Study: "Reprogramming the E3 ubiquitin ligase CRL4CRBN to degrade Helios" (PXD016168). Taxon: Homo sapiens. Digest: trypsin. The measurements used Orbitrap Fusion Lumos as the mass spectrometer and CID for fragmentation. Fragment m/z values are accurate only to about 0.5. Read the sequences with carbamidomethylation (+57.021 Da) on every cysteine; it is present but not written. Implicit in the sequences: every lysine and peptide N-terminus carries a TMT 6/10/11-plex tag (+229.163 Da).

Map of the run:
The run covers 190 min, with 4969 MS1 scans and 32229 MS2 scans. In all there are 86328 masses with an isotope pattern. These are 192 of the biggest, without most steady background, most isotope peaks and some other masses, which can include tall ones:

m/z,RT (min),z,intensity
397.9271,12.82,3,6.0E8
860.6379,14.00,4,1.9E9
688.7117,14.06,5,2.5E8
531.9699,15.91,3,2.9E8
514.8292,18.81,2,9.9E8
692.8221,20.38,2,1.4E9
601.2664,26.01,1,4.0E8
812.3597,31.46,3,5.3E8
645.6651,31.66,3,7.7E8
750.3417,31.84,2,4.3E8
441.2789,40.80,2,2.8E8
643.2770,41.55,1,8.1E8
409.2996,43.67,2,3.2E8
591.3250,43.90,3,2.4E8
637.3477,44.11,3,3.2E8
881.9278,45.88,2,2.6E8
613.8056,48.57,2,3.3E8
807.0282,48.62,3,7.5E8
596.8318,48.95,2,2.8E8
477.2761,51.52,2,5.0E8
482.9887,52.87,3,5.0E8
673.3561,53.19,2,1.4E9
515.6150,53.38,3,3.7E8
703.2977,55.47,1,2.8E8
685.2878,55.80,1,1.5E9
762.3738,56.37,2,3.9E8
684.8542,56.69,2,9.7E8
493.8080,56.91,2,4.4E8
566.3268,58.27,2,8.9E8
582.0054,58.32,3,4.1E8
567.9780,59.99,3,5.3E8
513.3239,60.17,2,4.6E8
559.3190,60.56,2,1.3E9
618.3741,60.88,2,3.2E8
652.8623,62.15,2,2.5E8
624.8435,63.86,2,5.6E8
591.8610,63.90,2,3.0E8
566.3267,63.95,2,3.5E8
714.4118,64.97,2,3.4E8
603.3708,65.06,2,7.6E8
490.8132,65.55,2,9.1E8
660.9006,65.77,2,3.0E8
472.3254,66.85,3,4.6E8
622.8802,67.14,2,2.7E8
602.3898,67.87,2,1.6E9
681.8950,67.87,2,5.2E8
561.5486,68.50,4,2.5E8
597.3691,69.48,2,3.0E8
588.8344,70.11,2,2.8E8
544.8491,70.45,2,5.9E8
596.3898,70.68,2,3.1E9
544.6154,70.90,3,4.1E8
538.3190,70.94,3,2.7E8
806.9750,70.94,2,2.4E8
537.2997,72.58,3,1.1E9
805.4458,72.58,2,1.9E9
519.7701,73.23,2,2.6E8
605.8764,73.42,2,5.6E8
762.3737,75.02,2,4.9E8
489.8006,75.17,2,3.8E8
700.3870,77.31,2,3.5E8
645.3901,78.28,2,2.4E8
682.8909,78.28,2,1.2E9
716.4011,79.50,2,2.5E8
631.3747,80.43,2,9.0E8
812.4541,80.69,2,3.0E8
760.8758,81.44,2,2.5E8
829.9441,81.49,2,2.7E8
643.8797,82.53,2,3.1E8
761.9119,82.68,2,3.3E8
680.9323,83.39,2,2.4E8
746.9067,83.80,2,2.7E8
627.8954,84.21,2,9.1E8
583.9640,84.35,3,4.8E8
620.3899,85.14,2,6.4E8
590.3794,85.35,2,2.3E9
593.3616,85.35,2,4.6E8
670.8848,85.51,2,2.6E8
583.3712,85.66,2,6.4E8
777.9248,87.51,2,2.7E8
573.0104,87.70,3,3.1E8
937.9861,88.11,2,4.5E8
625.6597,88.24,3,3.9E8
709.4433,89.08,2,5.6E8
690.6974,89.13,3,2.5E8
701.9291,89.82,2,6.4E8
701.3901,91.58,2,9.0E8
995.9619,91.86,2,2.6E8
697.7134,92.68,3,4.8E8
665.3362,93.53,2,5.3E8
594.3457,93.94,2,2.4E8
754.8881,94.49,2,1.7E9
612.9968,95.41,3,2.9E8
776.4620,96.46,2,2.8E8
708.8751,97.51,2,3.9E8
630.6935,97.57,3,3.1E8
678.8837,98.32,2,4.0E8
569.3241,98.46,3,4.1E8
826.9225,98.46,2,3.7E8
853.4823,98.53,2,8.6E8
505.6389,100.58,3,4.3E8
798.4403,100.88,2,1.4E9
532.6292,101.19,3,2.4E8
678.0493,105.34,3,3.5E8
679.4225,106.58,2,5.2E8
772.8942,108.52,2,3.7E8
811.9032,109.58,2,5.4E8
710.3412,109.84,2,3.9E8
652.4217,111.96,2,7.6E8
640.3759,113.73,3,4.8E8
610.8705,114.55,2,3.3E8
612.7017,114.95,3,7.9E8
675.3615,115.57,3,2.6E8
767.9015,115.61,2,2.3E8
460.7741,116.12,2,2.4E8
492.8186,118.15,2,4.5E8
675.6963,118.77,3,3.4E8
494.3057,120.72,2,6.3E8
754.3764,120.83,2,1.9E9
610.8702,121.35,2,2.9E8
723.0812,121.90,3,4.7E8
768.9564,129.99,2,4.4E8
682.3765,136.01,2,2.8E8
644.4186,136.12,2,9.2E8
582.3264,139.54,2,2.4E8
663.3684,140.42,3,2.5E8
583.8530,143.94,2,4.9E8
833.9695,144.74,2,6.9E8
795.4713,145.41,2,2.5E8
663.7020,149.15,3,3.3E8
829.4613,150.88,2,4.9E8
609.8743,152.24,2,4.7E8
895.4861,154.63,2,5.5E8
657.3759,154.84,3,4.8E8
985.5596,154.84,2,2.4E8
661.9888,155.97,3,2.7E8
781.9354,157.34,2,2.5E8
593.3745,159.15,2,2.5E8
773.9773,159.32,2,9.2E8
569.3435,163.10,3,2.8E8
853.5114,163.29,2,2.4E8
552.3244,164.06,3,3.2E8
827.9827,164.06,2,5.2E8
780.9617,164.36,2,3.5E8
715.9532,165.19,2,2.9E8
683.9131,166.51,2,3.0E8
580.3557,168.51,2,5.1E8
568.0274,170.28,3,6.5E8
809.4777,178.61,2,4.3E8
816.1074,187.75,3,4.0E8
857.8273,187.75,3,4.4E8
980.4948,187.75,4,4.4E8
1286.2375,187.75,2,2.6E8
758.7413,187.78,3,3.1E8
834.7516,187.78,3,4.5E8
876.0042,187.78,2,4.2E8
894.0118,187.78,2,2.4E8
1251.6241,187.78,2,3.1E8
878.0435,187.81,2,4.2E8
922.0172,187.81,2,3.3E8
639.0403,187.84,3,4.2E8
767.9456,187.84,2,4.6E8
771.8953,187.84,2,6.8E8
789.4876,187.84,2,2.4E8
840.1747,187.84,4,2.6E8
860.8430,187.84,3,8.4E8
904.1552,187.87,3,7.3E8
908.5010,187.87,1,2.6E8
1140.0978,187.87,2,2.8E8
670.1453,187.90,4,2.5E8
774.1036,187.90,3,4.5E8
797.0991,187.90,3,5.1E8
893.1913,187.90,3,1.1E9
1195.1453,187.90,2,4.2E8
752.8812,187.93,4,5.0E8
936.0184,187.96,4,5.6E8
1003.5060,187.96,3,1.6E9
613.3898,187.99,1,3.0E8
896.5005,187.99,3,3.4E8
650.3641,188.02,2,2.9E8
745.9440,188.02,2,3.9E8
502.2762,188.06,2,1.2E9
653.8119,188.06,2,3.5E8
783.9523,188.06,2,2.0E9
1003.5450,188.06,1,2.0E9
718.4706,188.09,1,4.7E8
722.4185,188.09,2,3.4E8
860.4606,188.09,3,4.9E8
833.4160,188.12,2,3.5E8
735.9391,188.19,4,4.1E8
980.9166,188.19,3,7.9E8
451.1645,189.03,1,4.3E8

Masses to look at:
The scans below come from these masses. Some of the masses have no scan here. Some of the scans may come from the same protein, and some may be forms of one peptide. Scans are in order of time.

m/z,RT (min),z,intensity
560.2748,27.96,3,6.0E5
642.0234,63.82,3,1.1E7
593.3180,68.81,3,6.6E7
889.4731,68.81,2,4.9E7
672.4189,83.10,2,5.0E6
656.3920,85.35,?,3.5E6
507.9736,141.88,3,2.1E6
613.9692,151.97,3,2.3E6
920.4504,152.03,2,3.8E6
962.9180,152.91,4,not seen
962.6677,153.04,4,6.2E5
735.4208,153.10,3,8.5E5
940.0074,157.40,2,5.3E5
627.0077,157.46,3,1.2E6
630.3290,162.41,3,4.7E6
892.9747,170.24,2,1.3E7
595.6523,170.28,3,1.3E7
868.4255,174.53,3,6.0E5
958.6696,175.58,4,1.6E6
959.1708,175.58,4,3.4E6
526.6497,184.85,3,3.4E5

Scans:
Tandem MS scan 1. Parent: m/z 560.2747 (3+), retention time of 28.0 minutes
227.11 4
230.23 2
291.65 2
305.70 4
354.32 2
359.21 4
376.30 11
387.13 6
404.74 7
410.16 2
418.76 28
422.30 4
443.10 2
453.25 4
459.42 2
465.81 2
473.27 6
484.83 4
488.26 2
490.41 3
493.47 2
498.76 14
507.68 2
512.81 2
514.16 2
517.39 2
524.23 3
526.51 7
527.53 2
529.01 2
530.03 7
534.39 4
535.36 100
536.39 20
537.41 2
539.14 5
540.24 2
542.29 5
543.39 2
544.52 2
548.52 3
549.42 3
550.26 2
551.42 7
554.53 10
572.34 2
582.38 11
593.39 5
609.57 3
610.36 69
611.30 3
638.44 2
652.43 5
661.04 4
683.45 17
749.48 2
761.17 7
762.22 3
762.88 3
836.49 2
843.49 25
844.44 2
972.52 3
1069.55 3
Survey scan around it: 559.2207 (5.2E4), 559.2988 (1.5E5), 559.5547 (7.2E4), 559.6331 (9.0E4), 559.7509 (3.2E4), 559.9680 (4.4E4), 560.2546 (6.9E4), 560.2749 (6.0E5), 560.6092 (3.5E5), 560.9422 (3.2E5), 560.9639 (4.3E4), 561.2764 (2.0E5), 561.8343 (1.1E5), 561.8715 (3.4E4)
Explained peaks: 376.30 is y1; 536.39 is y2; 683.45 is y3; 843.49 is y4; 422.30 is y4 2+; 972.52 is y5; 1069.55 is y6; 535.36 is y6 2+; 661.04 is y8 2+; 473.27 is b2; 610.36 is b3; 305.70 is b3 2+; 836.49 is b5; 418.76 is b5 2+; 498.76 is b6 2+; 572.34 is b7 2+; 593.39 is b3-NH3; 582.38 is a3; 554.53 is precursor-H2O 3+; 537.41 is y2 13C; 611.30 is b3 13C; 844.44 is y4 13C
Hits:
* ENHPECFCK (prob. 0.99)

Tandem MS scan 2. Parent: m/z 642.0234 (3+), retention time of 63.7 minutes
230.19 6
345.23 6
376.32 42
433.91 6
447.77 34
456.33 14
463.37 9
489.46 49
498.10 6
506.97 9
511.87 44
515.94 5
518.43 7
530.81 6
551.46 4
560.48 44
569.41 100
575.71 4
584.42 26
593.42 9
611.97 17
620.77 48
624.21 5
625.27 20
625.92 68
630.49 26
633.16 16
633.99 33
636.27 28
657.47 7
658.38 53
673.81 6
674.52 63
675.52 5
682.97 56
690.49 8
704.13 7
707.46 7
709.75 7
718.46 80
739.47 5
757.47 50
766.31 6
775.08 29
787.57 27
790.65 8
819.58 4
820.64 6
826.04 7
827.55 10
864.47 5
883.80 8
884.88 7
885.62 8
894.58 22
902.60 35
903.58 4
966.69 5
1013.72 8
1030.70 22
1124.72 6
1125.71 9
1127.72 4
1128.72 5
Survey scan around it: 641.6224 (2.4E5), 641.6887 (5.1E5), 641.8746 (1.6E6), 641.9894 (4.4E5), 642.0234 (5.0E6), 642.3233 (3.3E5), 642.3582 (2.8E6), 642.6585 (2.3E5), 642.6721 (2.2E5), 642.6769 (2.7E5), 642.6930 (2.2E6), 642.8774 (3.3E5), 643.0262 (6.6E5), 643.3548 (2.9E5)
Explained peaks: 376.32 is y1; 489.46 is y2; 560.48 is y3; 674.52 is y4; 787.57 is y5; 902.60 is y6; 1030.70 is y7; 515.94 is y7 2+; 584.42 is y8 2+; 633.99 is y9 2+; 790.65 is y12 2+; 345.23 is b1; 658.38 is b4; 757.47 is b5; 894.58 is b6; 447.77 is b6 2+; 511.87 is b7 2+; 569.41 is b8 2+; 625.92 is b9 2+; 682.97 is b10 2+; 718.46 is b11 2+; 775.08 is b12 2+; 657.47 is y4-NH3; 885.62 is y6-NH3; 506.97 is y7-H2O 2+; 739.47 is b5-H2O; 630.49 is a4; 636.27 is precursor-H2O 3+; 675.52 is y4 13C; 903.58 is y6 13C
Hits:
* DSPEVHQDLNALK (prob. 0.99)

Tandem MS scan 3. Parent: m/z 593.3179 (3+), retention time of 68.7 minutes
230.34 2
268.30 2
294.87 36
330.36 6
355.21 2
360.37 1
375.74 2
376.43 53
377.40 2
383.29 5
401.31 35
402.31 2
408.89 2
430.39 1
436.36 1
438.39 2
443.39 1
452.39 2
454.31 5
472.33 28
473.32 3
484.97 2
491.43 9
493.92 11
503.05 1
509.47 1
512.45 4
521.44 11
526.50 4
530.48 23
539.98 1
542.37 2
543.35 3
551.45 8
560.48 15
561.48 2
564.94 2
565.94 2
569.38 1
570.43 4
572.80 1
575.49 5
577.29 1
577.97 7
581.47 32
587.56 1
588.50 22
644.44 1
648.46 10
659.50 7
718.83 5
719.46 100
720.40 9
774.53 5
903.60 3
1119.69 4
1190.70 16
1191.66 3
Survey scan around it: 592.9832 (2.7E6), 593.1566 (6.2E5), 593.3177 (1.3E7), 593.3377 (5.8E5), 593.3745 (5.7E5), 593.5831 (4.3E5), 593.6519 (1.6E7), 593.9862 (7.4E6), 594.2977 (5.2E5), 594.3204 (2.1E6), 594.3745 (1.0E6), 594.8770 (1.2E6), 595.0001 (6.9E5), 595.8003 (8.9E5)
Explained peaks: 376.43 is y1; 491.43 is y2; 588.50 is y3; 294.87 is y3 2+; 659.50 is y4; 330.36 is y4 2+; 774.53 is y5; 438.39 is y6 2+; 530.48 is y8 2+; 430.39 is b2; 648.46 is b4; 719.46 is b5; 408.89 is b6 2+; 903.60 is b7; 452.39 is b7 2+; 1119.69 is b9; 560.48 is b9 2+; 1190.70 is b10; 570.43 is y3-H2O; 521.44 is y8-H2O 2+; 493.92 is b8-H2O 2+; 551.45 is b9-H2O 2+; 377.40 is y1 13C; 720.40 is b5 13C; 1191.66 is b10 13C
Hits:
* AEFAAPSTDAPDK (prob. 0.99)

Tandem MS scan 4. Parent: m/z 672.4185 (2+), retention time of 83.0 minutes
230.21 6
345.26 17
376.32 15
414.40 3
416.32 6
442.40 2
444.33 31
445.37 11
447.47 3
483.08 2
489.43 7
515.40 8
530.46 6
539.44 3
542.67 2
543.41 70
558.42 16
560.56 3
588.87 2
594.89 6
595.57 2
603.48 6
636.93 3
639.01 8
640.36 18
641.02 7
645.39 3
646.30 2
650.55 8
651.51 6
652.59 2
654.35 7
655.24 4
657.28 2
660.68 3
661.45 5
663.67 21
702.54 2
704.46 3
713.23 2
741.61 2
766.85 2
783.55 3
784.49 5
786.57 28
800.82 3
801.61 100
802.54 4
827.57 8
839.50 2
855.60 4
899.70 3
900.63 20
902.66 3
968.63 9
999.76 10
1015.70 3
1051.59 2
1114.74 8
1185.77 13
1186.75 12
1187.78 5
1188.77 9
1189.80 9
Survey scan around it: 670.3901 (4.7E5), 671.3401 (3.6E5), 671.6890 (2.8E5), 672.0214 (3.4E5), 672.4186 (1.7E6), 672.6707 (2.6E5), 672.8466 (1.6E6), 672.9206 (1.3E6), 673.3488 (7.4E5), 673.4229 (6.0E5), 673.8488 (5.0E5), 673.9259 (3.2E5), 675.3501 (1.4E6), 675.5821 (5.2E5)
Explained peaks: 376.32 is y1; 489.43 is y2; 603.48 is y3; 704.46 is y4; 801.61 is y5; 900.63 is y6; 999.76 is y7; 345.26 is b1; 444.33 is b2; 543.41 is b3; 640.36 is b4; 741.61 is b5; 855.60 is b6; 968.63 is b7; 783.55 is y5-H2O; 784.49 is y5-NH3; 416.32 is a2; 515.40 is a3; 827.57 is a6; 663.67 is precursor-H2O 2+; 445.37 is b2 13C; 802.54 is y5 13C
Hits:
* DVVPTNLK (prob. 0.99)

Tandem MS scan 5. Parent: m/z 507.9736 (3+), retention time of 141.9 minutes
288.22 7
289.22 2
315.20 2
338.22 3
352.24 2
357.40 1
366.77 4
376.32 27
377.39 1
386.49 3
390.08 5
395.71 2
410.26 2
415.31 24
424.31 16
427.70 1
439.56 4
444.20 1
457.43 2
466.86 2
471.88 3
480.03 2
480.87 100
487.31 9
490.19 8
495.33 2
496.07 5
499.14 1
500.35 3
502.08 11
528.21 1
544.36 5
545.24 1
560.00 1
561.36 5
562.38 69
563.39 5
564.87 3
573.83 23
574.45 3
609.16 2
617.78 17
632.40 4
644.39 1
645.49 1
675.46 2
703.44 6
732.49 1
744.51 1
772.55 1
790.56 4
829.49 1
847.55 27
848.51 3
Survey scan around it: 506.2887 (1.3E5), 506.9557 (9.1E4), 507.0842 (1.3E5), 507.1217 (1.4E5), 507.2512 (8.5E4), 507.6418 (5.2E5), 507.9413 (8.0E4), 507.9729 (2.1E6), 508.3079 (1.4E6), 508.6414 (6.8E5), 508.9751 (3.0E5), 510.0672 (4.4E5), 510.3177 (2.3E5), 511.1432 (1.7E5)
Explained peaks: 376.32 is y1; 562.38 is y3; 675.46 is y4; 338.22 is y4 2+; 732.49 is y5; 366.77 is y5 2+; 410.26 is y6 2+; 561.36 is b3; 632.40 is b4; 703.44 is b5; 352.24 is b5 2+; 790.56 is b6; 395.71 is b6 2+; 847.55 is b7; 424.31 is b7 2+; 480.87 is b8 2+; 487.31 is y2-H2O; 415.31 is b7-H2O 2+; 500.35 is b9-H2O 2+; 573.83 is b10 2+ or y10 2+; 502.08 is precursor-H2O 3+; 377.39 is y1 13C; 563.39 is y3 13C; 848.51 is b7 13C
Hits:
* FLAAASGLGEK (prob. 0.99)

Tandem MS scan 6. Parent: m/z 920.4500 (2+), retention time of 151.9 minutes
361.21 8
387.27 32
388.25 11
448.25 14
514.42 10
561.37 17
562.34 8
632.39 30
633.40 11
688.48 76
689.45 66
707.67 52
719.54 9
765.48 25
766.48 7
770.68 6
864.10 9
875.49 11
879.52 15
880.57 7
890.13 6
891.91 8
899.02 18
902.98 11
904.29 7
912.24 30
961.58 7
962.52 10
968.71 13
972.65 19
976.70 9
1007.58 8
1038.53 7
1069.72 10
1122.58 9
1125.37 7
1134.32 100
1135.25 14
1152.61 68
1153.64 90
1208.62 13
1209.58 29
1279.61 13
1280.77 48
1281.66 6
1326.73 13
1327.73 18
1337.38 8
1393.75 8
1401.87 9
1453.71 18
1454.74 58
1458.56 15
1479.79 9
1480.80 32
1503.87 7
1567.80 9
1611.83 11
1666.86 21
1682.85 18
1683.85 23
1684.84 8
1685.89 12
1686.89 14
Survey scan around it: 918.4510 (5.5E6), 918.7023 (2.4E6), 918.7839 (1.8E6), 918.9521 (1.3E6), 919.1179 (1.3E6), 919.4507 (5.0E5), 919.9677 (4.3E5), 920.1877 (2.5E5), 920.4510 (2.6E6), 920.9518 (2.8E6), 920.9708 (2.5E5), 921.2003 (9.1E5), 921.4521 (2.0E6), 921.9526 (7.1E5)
Explained peaks: 387.27 is y3; 688.48 is y5; 961.58 is y8; 1208.62 is y10; 1279.61 is y11; 1479.79 is y13; 361.21 is b1; 448.25 is b2; 561.37 is b3; 632.39 is b4; 719.54 is b5; 879.52 is b6; 1152.61 is b9; 1453.71 is b11; 388.25 is y3 13C; 562.34 is b3 13C; 633.40 is b4 13C; 880.57 is b6 13C
Hits:
* MSLASCGTDWDIVR (prob. 0.99)

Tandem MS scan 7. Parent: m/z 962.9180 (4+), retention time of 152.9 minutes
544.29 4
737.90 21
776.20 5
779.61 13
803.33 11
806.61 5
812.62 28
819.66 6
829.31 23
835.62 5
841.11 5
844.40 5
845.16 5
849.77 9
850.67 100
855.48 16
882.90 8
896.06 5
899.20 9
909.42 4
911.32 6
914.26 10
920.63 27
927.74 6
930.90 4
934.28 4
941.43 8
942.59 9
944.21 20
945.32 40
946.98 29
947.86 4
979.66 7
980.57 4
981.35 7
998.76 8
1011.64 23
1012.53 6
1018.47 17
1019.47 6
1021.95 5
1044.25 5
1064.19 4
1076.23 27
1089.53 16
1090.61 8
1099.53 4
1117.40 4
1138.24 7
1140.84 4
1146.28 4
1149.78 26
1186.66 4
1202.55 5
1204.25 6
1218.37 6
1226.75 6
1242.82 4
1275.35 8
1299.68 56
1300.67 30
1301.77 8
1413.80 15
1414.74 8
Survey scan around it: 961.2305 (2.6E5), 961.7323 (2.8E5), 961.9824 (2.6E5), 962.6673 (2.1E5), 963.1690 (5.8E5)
Explained peaks: 855.48 is y7; 1018.47 is y8; 1089.53 is y9; 1202.55 is y10; 1299.68 is y11; 1413.80 is y12; 849.77 is y14 2+; 914.26 is y15 2+; 1146.28 is y19 2+; 544.29 is b3; 779.61 is b10 2+; 1011.64 is b14 2+; 1076.23 is b15 2+; 1149.78 is b16 2+; 812.62 is b17 3+; 1275.35 is b18 2+; 850.67 is b18 3+; 882.90 is b19 3+; 920.63 is b20 3+; 1019.47 is y8 13C; 1090.61 is y9 13C; 1300.67 is y11 13C
Hits:
* QADRDWYM(ox)MDEGYDEFHNPLAYSSEDYVR as its M+1 isotope (prob. 0.50)
* QADRDWYMM(ox)DEGYDEFHNPLAYSSEDYVR as its M+1 isotope (prob. 0.40)
* QADRDWYM(ox)MDEGYDEFHN(deam)PLAYSSEDYVR (prob. 0.05)

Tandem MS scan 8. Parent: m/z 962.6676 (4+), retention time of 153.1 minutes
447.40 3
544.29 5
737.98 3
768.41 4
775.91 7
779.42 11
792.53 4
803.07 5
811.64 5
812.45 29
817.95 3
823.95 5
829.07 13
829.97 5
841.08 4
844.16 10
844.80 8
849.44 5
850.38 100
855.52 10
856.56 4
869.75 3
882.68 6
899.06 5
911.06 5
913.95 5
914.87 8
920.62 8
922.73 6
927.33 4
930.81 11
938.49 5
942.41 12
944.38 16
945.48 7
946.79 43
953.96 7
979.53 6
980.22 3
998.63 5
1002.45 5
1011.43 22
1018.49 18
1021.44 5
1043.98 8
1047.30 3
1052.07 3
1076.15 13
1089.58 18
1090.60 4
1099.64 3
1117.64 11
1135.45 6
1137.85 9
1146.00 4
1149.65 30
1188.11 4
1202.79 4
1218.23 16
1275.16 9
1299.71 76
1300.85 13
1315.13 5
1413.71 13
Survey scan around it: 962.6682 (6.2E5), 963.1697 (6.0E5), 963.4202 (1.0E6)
Explained peaks: 768.41 is y6; 855.52 is y7; 1018.49 is y8; 1089.58 is y9; 1202.79 is y10; 1299.71 is y11; 1413.71 is y12; 775.91 is y13 2+; 849.44 is y14 2+; 913.95 is y15 2+; 1146.00 is y19 2+; 544.29 is b3; 779.42 is b10 2+; 844.16 is b11 2+; 953.96 is b13 2+; 1011.43 is b14 2+; 1076.15 is b15 2+; 1149.65 is b16 2+; 1218.23 is b17 2+; 812.45 is b17 3+; 1275.16 is b18 2+; 850.38 is b18 3+; 920.62 is b20 3+; 1043.98 is y17-H2O 2+; 944.38 is b21 3+ or y23-NH3 3+; 1137.85 is b26 3+ or y19-NH3 2+; 856.56 is y7 13C; 1090.60 is y9 13C; 1300.85 is y11 13C
Hits:
* QADRDWYM(ox)MDEGYDEFHNPLAYSSEDYVR (prob. 0.55)
* QADRDWYMM(ox)DEGYDEFHNPLAYSSEDYVR (prob. 0.40)
Same sequence; the site is what is uncertain.

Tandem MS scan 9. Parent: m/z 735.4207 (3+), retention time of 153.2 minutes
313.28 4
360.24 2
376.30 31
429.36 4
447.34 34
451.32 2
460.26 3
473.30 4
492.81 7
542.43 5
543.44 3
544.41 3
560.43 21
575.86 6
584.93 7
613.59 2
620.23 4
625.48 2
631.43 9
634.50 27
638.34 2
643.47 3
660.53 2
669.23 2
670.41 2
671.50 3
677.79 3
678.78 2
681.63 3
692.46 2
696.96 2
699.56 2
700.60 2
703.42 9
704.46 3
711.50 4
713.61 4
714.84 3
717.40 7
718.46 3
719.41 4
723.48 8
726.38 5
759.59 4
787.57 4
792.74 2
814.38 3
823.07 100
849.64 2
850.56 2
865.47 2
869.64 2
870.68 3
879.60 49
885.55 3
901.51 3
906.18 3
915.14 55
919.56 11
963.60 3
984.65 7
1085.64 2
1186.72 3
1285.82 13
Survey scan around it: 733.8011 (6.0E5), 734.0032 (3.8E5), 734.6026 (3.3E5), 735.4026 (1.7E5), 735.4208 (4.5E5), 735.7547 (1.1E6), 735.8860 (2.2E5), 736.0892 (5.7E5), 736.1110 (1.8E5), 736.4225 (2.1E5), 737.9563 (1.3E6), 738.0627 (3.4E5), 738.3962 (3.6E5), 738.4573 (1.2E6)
Explained peaks: 376.30 is y1; 447.34 is y2; 560.43 is y3; 631.43 is y4; 759.59 is y5; 919.56 is y6; 460.26 is y6 2+; 660.53 is y10 2+; 670.41 is b4; 885.55 is b6; 984.65 is b7; 1085.64 is b8; 1186.72 is b9; 1285.82 is b10; 643.47 is b10 2+; 723.48 is b11 2+; 787.57 is b12 2+; 823.07 is b13 2+; 879.60 is b14 2+; 915.14 is b15 2+; 542.43 is y3-H2O; 901.51 is y6-H2O; 634.50 is b10-H2O 2+
Hits:
* LNVNSQVTTVCQALAK (prob. 0.99)

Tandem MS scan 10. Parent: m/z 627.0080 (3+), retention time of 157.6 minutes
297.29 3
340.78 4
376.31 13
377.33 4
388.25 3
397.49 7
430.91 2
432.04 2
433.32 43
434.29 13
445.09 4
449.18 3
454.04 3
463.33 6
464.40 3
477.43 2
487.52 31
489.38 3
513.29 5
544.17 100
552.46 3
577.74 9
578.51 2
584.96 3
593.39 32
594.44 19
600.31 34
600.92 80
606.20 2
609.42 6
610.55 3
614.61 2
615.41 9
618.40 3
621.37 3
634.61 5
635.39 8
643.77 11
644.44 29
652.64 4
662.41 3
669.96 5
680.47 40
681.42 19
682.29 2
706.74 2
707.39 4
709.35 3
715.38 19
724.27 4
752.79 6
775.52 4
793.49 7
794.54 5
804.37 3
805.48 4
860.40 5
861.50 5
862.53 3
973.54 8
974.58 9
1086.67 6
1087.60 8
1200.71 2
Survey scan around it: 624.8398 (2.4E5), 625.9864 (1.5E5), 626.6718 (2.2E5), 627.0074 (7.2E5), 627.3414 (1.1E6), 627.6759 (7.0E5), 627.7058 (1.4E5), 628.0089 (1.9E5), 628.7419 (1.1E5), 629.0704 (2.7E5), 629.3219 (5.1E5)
Explained peaks: 376.31 is y1; 433.32 is y2; 593.39 is y3; 680.47 is y4; 340.78 is y4 2+; 793.49 is y5; 454.04 is y6 2+; 860.40 is b6; 430.91 is b6 2+; 973.54 is b7; 487.52 is b7 2+; 1086.67 is b8; 544.17 is b8 2+; 600.31 is b9 2+; 643.77 is b10 2+; 662.41 is y4-H2O; 775.52 is y5-H2O; 377.33 is y1 13C; 434.29 is y2 13C; 681.42 is y4 13C
Hits:
* SMADPELLLSCGK (prob. 0.99)

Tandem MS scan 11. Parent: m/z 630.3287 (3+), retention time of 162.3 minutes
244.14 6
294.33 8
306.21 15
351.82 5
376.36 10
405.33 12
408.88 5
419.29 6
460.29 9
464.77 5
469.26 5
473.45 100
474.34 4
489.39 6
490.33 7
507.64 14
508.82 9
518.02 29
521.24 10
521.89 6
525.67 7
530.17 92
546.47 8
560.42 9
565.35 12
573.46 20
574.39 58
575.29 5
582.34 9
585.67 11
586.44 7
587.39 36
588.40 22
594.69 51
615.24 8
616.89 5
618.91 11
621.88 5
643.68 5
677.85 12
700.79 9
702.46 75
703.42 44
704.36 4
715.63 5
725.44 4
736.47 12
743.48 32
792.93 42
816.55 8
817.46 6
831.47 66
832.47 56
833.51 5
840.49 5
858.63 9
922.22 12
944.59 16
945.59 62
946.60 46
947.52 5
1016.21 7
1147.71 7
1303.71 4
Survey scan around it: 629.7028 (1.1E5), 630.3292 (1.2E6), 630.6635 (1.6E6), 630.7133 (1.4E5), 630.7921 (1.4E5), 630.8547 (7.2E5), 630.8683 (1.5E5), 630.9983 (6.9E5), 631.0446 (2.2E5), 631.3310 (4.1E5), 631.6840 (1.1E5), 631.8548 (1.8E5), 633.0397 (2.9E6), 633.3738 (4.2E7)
Explained peaks: 306.21 is y2; 419.29 is y3; 490.33 is y4; 587.39 is y5; 294.33 is y5 2+; 831.47 is y7; 944.59 is y8; 715.63 is y12 2+; 460.29 is b2; 573.46 is b3; 816.55 is b5; 945.59 is b6; 530.17 is b7 2+; 700.79 is b10 2+; 594.69 is y10 2+ or b8 2+; 702.46 is y6 or b4; 946.60 is b6 13C
Hits:
* MVIENELEDPAIMR (prob. 0.99)

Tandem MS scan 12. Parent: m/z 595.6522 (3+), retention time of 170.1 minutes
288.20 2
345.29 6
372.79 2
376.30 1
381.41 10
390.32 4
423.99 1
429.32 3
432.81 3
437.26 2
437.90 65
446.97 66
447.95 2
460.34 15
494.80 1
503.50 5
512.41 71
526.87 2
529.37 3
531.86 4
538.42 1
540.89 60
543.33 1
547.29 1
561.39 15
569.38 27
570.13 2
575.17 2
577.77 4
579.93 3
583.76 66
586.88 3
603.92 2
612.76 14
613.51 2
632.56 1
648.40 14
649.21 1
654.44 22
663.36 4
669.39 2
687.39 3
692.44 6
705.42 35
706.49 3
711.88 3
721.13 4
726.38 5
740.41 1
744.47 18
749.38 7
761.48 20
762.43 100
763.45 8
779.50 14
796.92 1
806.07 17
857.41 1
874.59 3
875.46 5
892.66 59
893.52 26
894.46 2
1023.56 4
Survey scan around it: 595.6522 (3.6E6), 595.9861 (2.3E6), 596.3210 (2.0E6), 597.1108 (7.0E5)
Explained peaks: 345.29 is y3; 460.34 is y4; 561.39 is y5; 648.40 is y6; 705.42 is y7; 762.43 is y8; 529.37 is b3; 692.44 is b4; 779.50 is b5; 892.66 is b6; 1023.56 is b7; 512.41 is b7 2+; 540.89 is b8 2+; 569.38 is b9 2+; 612.76 is b10 2+; 663.36 is b11 2+; 721.13 is b12 2+; 749.38 is b13 2+; 806.07 is b14 2+; 687.39 is y7-H2O; 744.47 is y8-H2O; 875.46 is y9-H2O; 669.39 is y13-H2O 2+; 761.48 is b5-H2O; 874.59 is b6-H2O; 503.50 is b7-H2O 2+; 531.86 is b8-H2O 2+; 654.44 is b11-H2O 2+; 711.88 is b12-H2O 2+; 446.97 is b6 2+ or y9 2+; 649.21 is y6 13C; 706.49 is y7 13C; 763.45 is y8 13C
Hits:
* ISVYSIMGGSTDGLR (prob. 0.99)

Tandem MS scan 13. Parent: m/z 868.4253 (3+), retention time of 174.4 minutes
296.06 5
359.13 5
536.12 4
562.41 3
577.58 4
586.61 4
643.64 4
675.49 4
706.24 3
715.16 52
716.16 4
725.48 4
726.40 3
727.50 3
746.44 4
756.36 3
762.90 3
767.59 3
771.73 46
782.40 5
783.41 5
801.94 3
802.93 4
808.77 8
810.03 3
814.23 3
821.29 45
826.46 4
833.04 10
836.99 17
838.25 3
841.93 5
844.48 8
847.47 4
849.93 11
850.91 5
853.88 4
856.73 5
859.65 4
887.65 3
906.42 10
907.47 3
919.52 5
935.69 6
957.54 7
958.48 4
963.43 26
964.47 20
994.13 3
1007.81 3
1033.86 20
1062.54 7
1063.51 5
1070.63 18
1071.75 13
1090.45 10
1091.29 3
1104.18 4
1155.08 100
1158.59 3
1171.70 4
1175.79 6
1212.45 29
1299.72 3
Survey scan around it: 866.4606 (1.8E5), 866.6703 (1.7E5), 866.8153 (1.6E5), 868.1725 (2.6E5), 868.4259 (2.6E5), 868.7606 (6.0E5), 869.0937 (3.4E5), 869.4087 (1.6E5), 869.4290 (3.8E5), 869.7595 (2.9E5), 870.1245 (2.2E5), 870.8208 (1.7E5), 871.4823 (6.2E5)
Explained peaks: 675.49 is y5; 746.44 is y6; 906.42 is y7; 963.43 is y8; 1062.54 is y9; 767.59 is y13 2+; 859.65 is y15 2+; 957.54 is b7; 1070.63 is b8; 1171.70 is b9; 1299.72 is b10; 715.16 is b11 2+; 771.73 is b12 2+; 821.29 is b13 2+; 849.93 is b14 2+; 1033.86 is b17 2+; 1090.45 is b18 2+; 1158.59 is y10-NH3; 907.47 is y7 13C; 958.48 is b7 13C; 964.47 is y8 13C; 1063.51 is y9 13C; 1071.75 is b8 13C
Hits:
* QLGDNEAITQEIVGCAHLENY (prob. 0.99)

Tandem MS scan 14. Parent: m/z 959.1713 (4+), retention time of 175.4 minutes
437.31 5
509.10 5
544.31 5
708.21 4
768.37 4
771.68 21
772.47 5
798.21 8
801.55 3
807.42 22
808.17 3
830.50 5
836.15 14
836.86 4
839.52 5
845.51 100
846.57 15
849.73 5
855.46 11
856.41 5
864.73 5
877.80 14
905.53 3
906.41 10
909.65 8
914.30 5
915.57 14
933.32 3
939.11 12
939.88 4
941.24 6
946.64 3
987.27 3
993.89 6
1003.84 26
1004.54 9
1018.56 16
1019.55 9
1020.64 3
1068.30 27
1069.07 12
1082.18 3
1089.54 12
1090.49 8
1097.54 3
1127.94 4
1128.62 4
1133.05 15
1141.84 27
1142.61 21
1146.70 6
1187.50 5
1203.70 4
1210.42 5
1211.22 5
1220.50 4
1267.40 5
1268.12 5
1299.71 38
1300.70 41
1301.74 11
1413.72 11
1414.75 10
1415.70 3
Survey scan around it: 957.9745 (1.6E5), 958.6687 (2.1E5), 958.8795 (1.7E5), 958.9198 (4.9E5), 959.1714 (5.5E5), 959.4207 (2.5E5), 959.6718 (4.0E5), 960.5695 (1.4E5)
Explained peaks: 437.31 is y3; 768.37 is y6; 855.46 is y7; 1018.56 is y8; 1089.54 is y9; 1299.71 is y11; 1413.72 is y12; 1203.70 is y20 2+; 544.31 is b3; 771.68 is b10 2+; 836.15 is b11 2+; 1003.84 is b14 2+; 1068.30 is b15 2+; 1141.84 is b16 2+; 807.42 is b17 3+; 845.51 is b18 3+; 877.80 is b19 3+; 856.41 is y7 13C; 1019.55 is y8 13C; 1090.49 is y9 13C; 1414.75 is y12 13C
Hits:
* QADRDWYMMDEGYDEFHNPLAYSSEDYVR as its M+2 isotope (prob. 0.90)
* Q(deam)ADRDWYMMDEGYDEFHNPLAYSSEDYVR as its M+1 isotope (prob. 0.05)
A deamidated peptide is hard to tell from a heavier isotope of the unmodified one.

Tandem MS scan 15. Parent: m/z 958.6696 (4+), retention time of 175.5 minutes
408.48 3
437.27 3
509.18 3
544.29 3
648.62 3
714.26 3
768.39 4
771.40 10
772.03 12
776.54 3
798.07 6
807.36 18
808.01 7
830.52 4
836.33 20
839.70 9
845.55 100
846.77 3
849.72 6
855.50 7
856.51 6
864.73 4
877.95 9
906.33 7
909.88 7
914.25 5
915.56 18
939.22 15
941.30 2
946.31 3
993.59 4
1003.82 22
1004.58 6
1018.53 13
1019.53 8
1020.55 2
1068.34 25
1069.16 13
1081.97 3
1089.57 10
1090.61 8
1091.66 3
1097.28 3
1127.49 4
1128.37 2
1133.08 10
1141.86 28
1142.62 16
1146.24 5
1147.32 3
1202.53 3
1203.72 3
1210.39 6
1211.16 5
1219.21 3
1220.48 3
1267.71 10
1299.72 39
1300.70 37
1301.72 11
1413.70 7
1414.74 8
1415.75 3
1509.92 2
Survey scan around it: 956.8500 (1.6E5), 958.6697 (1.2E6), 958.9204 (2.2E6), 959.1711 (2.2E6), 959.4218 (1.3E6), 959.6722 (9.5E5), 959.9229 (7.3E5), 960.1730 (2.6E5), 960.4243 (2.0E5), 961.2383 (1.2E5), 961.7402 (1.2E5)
Explained peaks: 437.27 is y3; 768.39 is y6; 855.50 is y7; 1018.53 is y8; 1089.57 is y9; 1202.53 is y10; 1299.72 is y11; 1413.70 is y12; 849.72 is y14 2+; 914.25 is y15 2+; 1146.24 is y19 2+; 1203.72 is y20 2+; 544.29 is b3; 408.48 is b5 2+; 771.40 is b10 2+; 836.33 is b11 2+; 1003.82 is b14 2+; 1068.34 is b15 2+; 1141.86 is b16 2+; 807.36 is b17 3+; 915.56 is b20 3+; 1019.53 is y8 13C; 1090.61 is y9 13C; 1300.70 is y11 13C
Hits:
* QADRDWYMMDEGYDEFHNPLAYSSEDYVR (prob. 0.99)

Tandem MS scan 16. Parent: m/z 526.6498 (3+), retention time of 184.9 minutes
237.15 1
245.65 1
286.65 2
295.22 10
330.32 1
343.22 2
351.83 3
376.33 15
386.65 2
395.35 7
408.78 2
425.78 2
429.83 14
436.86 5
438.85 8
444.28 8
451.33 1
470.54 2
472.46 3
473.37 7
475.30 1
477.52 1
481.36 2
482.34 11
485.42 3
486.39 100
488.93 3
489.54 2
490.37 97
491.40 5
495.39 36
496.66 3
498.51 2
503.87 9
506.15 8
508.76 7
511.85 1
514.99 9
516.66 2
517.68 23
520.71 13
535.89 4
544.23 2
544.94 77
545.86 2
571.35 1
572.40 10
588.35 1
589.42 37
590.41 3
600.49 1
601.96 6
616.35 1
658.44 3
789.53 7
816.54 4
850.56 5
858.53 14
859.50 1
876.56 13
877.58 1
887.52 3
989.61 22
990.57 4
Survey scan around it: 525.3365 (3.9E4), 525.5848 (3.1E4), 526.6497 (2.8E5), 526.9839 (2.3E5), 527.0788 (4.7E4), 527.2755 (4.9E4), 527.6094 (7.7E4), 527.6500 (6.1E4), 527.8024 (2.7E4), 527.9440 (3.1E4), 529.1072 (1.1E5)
Explained peaks: 376.33 is y1; 490.37 is y2; 589.42 is y3; 295.22 is y3 2+; 351.83 is y4 2+; 517.68 is y7 2+; 658.44 is b4; 876.56 is b6; 438.85 is b6 2+; 989.61 is b7; 495.39 is b7 2+; 544.94 is b8 2+; 601.96 is b9 2+; 473.37 is y2-NH3; 572.40 is y3-NH3; 858.53 is b6-H2O; 429.83 is b6-H2O 2+; 486.39 is b7-H2O 2+; 535.89 is b8-H2O 2+; 520.71 is precursor-H2O 3+; 491.40 is y2 13C; 590.41 is y3 13C; 877.58 is b6 13C; 990.57 is b7 13C
Hits:
* LN(deam)SLMSLVNK (prob. 0.65)
* something else (prob. 0.35)

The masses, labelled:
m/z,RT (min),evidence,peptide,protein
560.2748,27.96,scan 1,ENHPECFCK,THADA
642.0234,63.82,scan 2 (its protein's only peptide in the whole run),DSPEVHQDLNALK,MED9 (rests on one peptide)
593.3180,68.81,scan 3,AEFAAPSTDAPDK,EXOSC8
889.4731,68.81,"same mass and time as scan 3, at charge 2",AEFAAPSTDAPDK,EXOSC8
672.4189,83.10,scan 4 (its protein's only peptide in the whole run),DVVPTNLK,ORC1 (rests on one peptide)
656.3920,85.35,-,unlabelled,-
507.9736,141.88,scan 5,FLAAASGLGEK,THADA
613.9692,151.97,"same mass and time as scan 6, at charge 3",MSLASCGTDWDIVR,DHX38
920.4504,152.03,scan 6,MSLASCGTDWDIVR,DHX38
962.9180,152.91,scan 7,QADRDWYM(ox)MDEGYDEFHNPLAYSSEDYVR as its M+1 isotope (modification uncertain),DHX38
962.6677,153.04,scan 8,QADRDWYM(ox)MDEGYDEFHNPLAYSSEDYVR (site uncertain),DHX38
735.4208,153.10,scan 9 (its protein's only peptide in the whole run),LNVNSQVTTVCQALAK,PPT1 (rests on one peptide)
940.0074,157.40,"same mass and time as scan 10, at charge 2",SMADPELLLSCGK,SEC31A
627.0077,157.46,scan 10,SMADPELLLSCGK,SEC31A
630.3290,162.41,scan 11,MVIENELEDPAIMR,PATL1
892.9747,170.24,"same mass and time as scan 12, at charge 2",ISVYSIMGGSTDGLR,SEC31A
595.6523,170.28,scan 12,ISVYSIMGGSTDGLR,SEC31A
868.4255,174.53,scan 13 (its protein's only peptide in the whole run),QLGDNEAITQEIVGCAHLENY,VTA1 (rests on one peptide)
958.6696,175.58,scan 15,QADRDWYMMDEGYDEFHNPLAYSSEDYVR,DHX38
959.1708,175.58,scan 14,QADRDWYMMDEGYDEFHNPLAYSSEDYVR as its M+2 isotope,DHX38
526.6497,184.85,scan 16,LN(deam)SLMSLVNK (uncertain),"PSMD12, if the peptide is right"

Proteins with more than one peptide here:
- Scans 1 and 5: 2 peptides of tRNA (32-2'-O)-methyltransferase regulator THADA (THADA, Q6YHU6). These scans cover residues 1568-1578 and 1598-1606 of its 1953 residues.
- Scans 6, 7, 8, 14 and 15: 2 peptides of Pre-mRNA-splicing factor ATP-dependent RNA helicase PRP16 (DHX38, Q92620). These scans cover residues 321-349 and 1057-1070 of its 1227 residues.
- Scans 10 and 12: 2 peptides of Protein transport protein Sec31A (SEC31A, O94979). These scans cover residues 269-281 and 328-342 of its 1220 residues.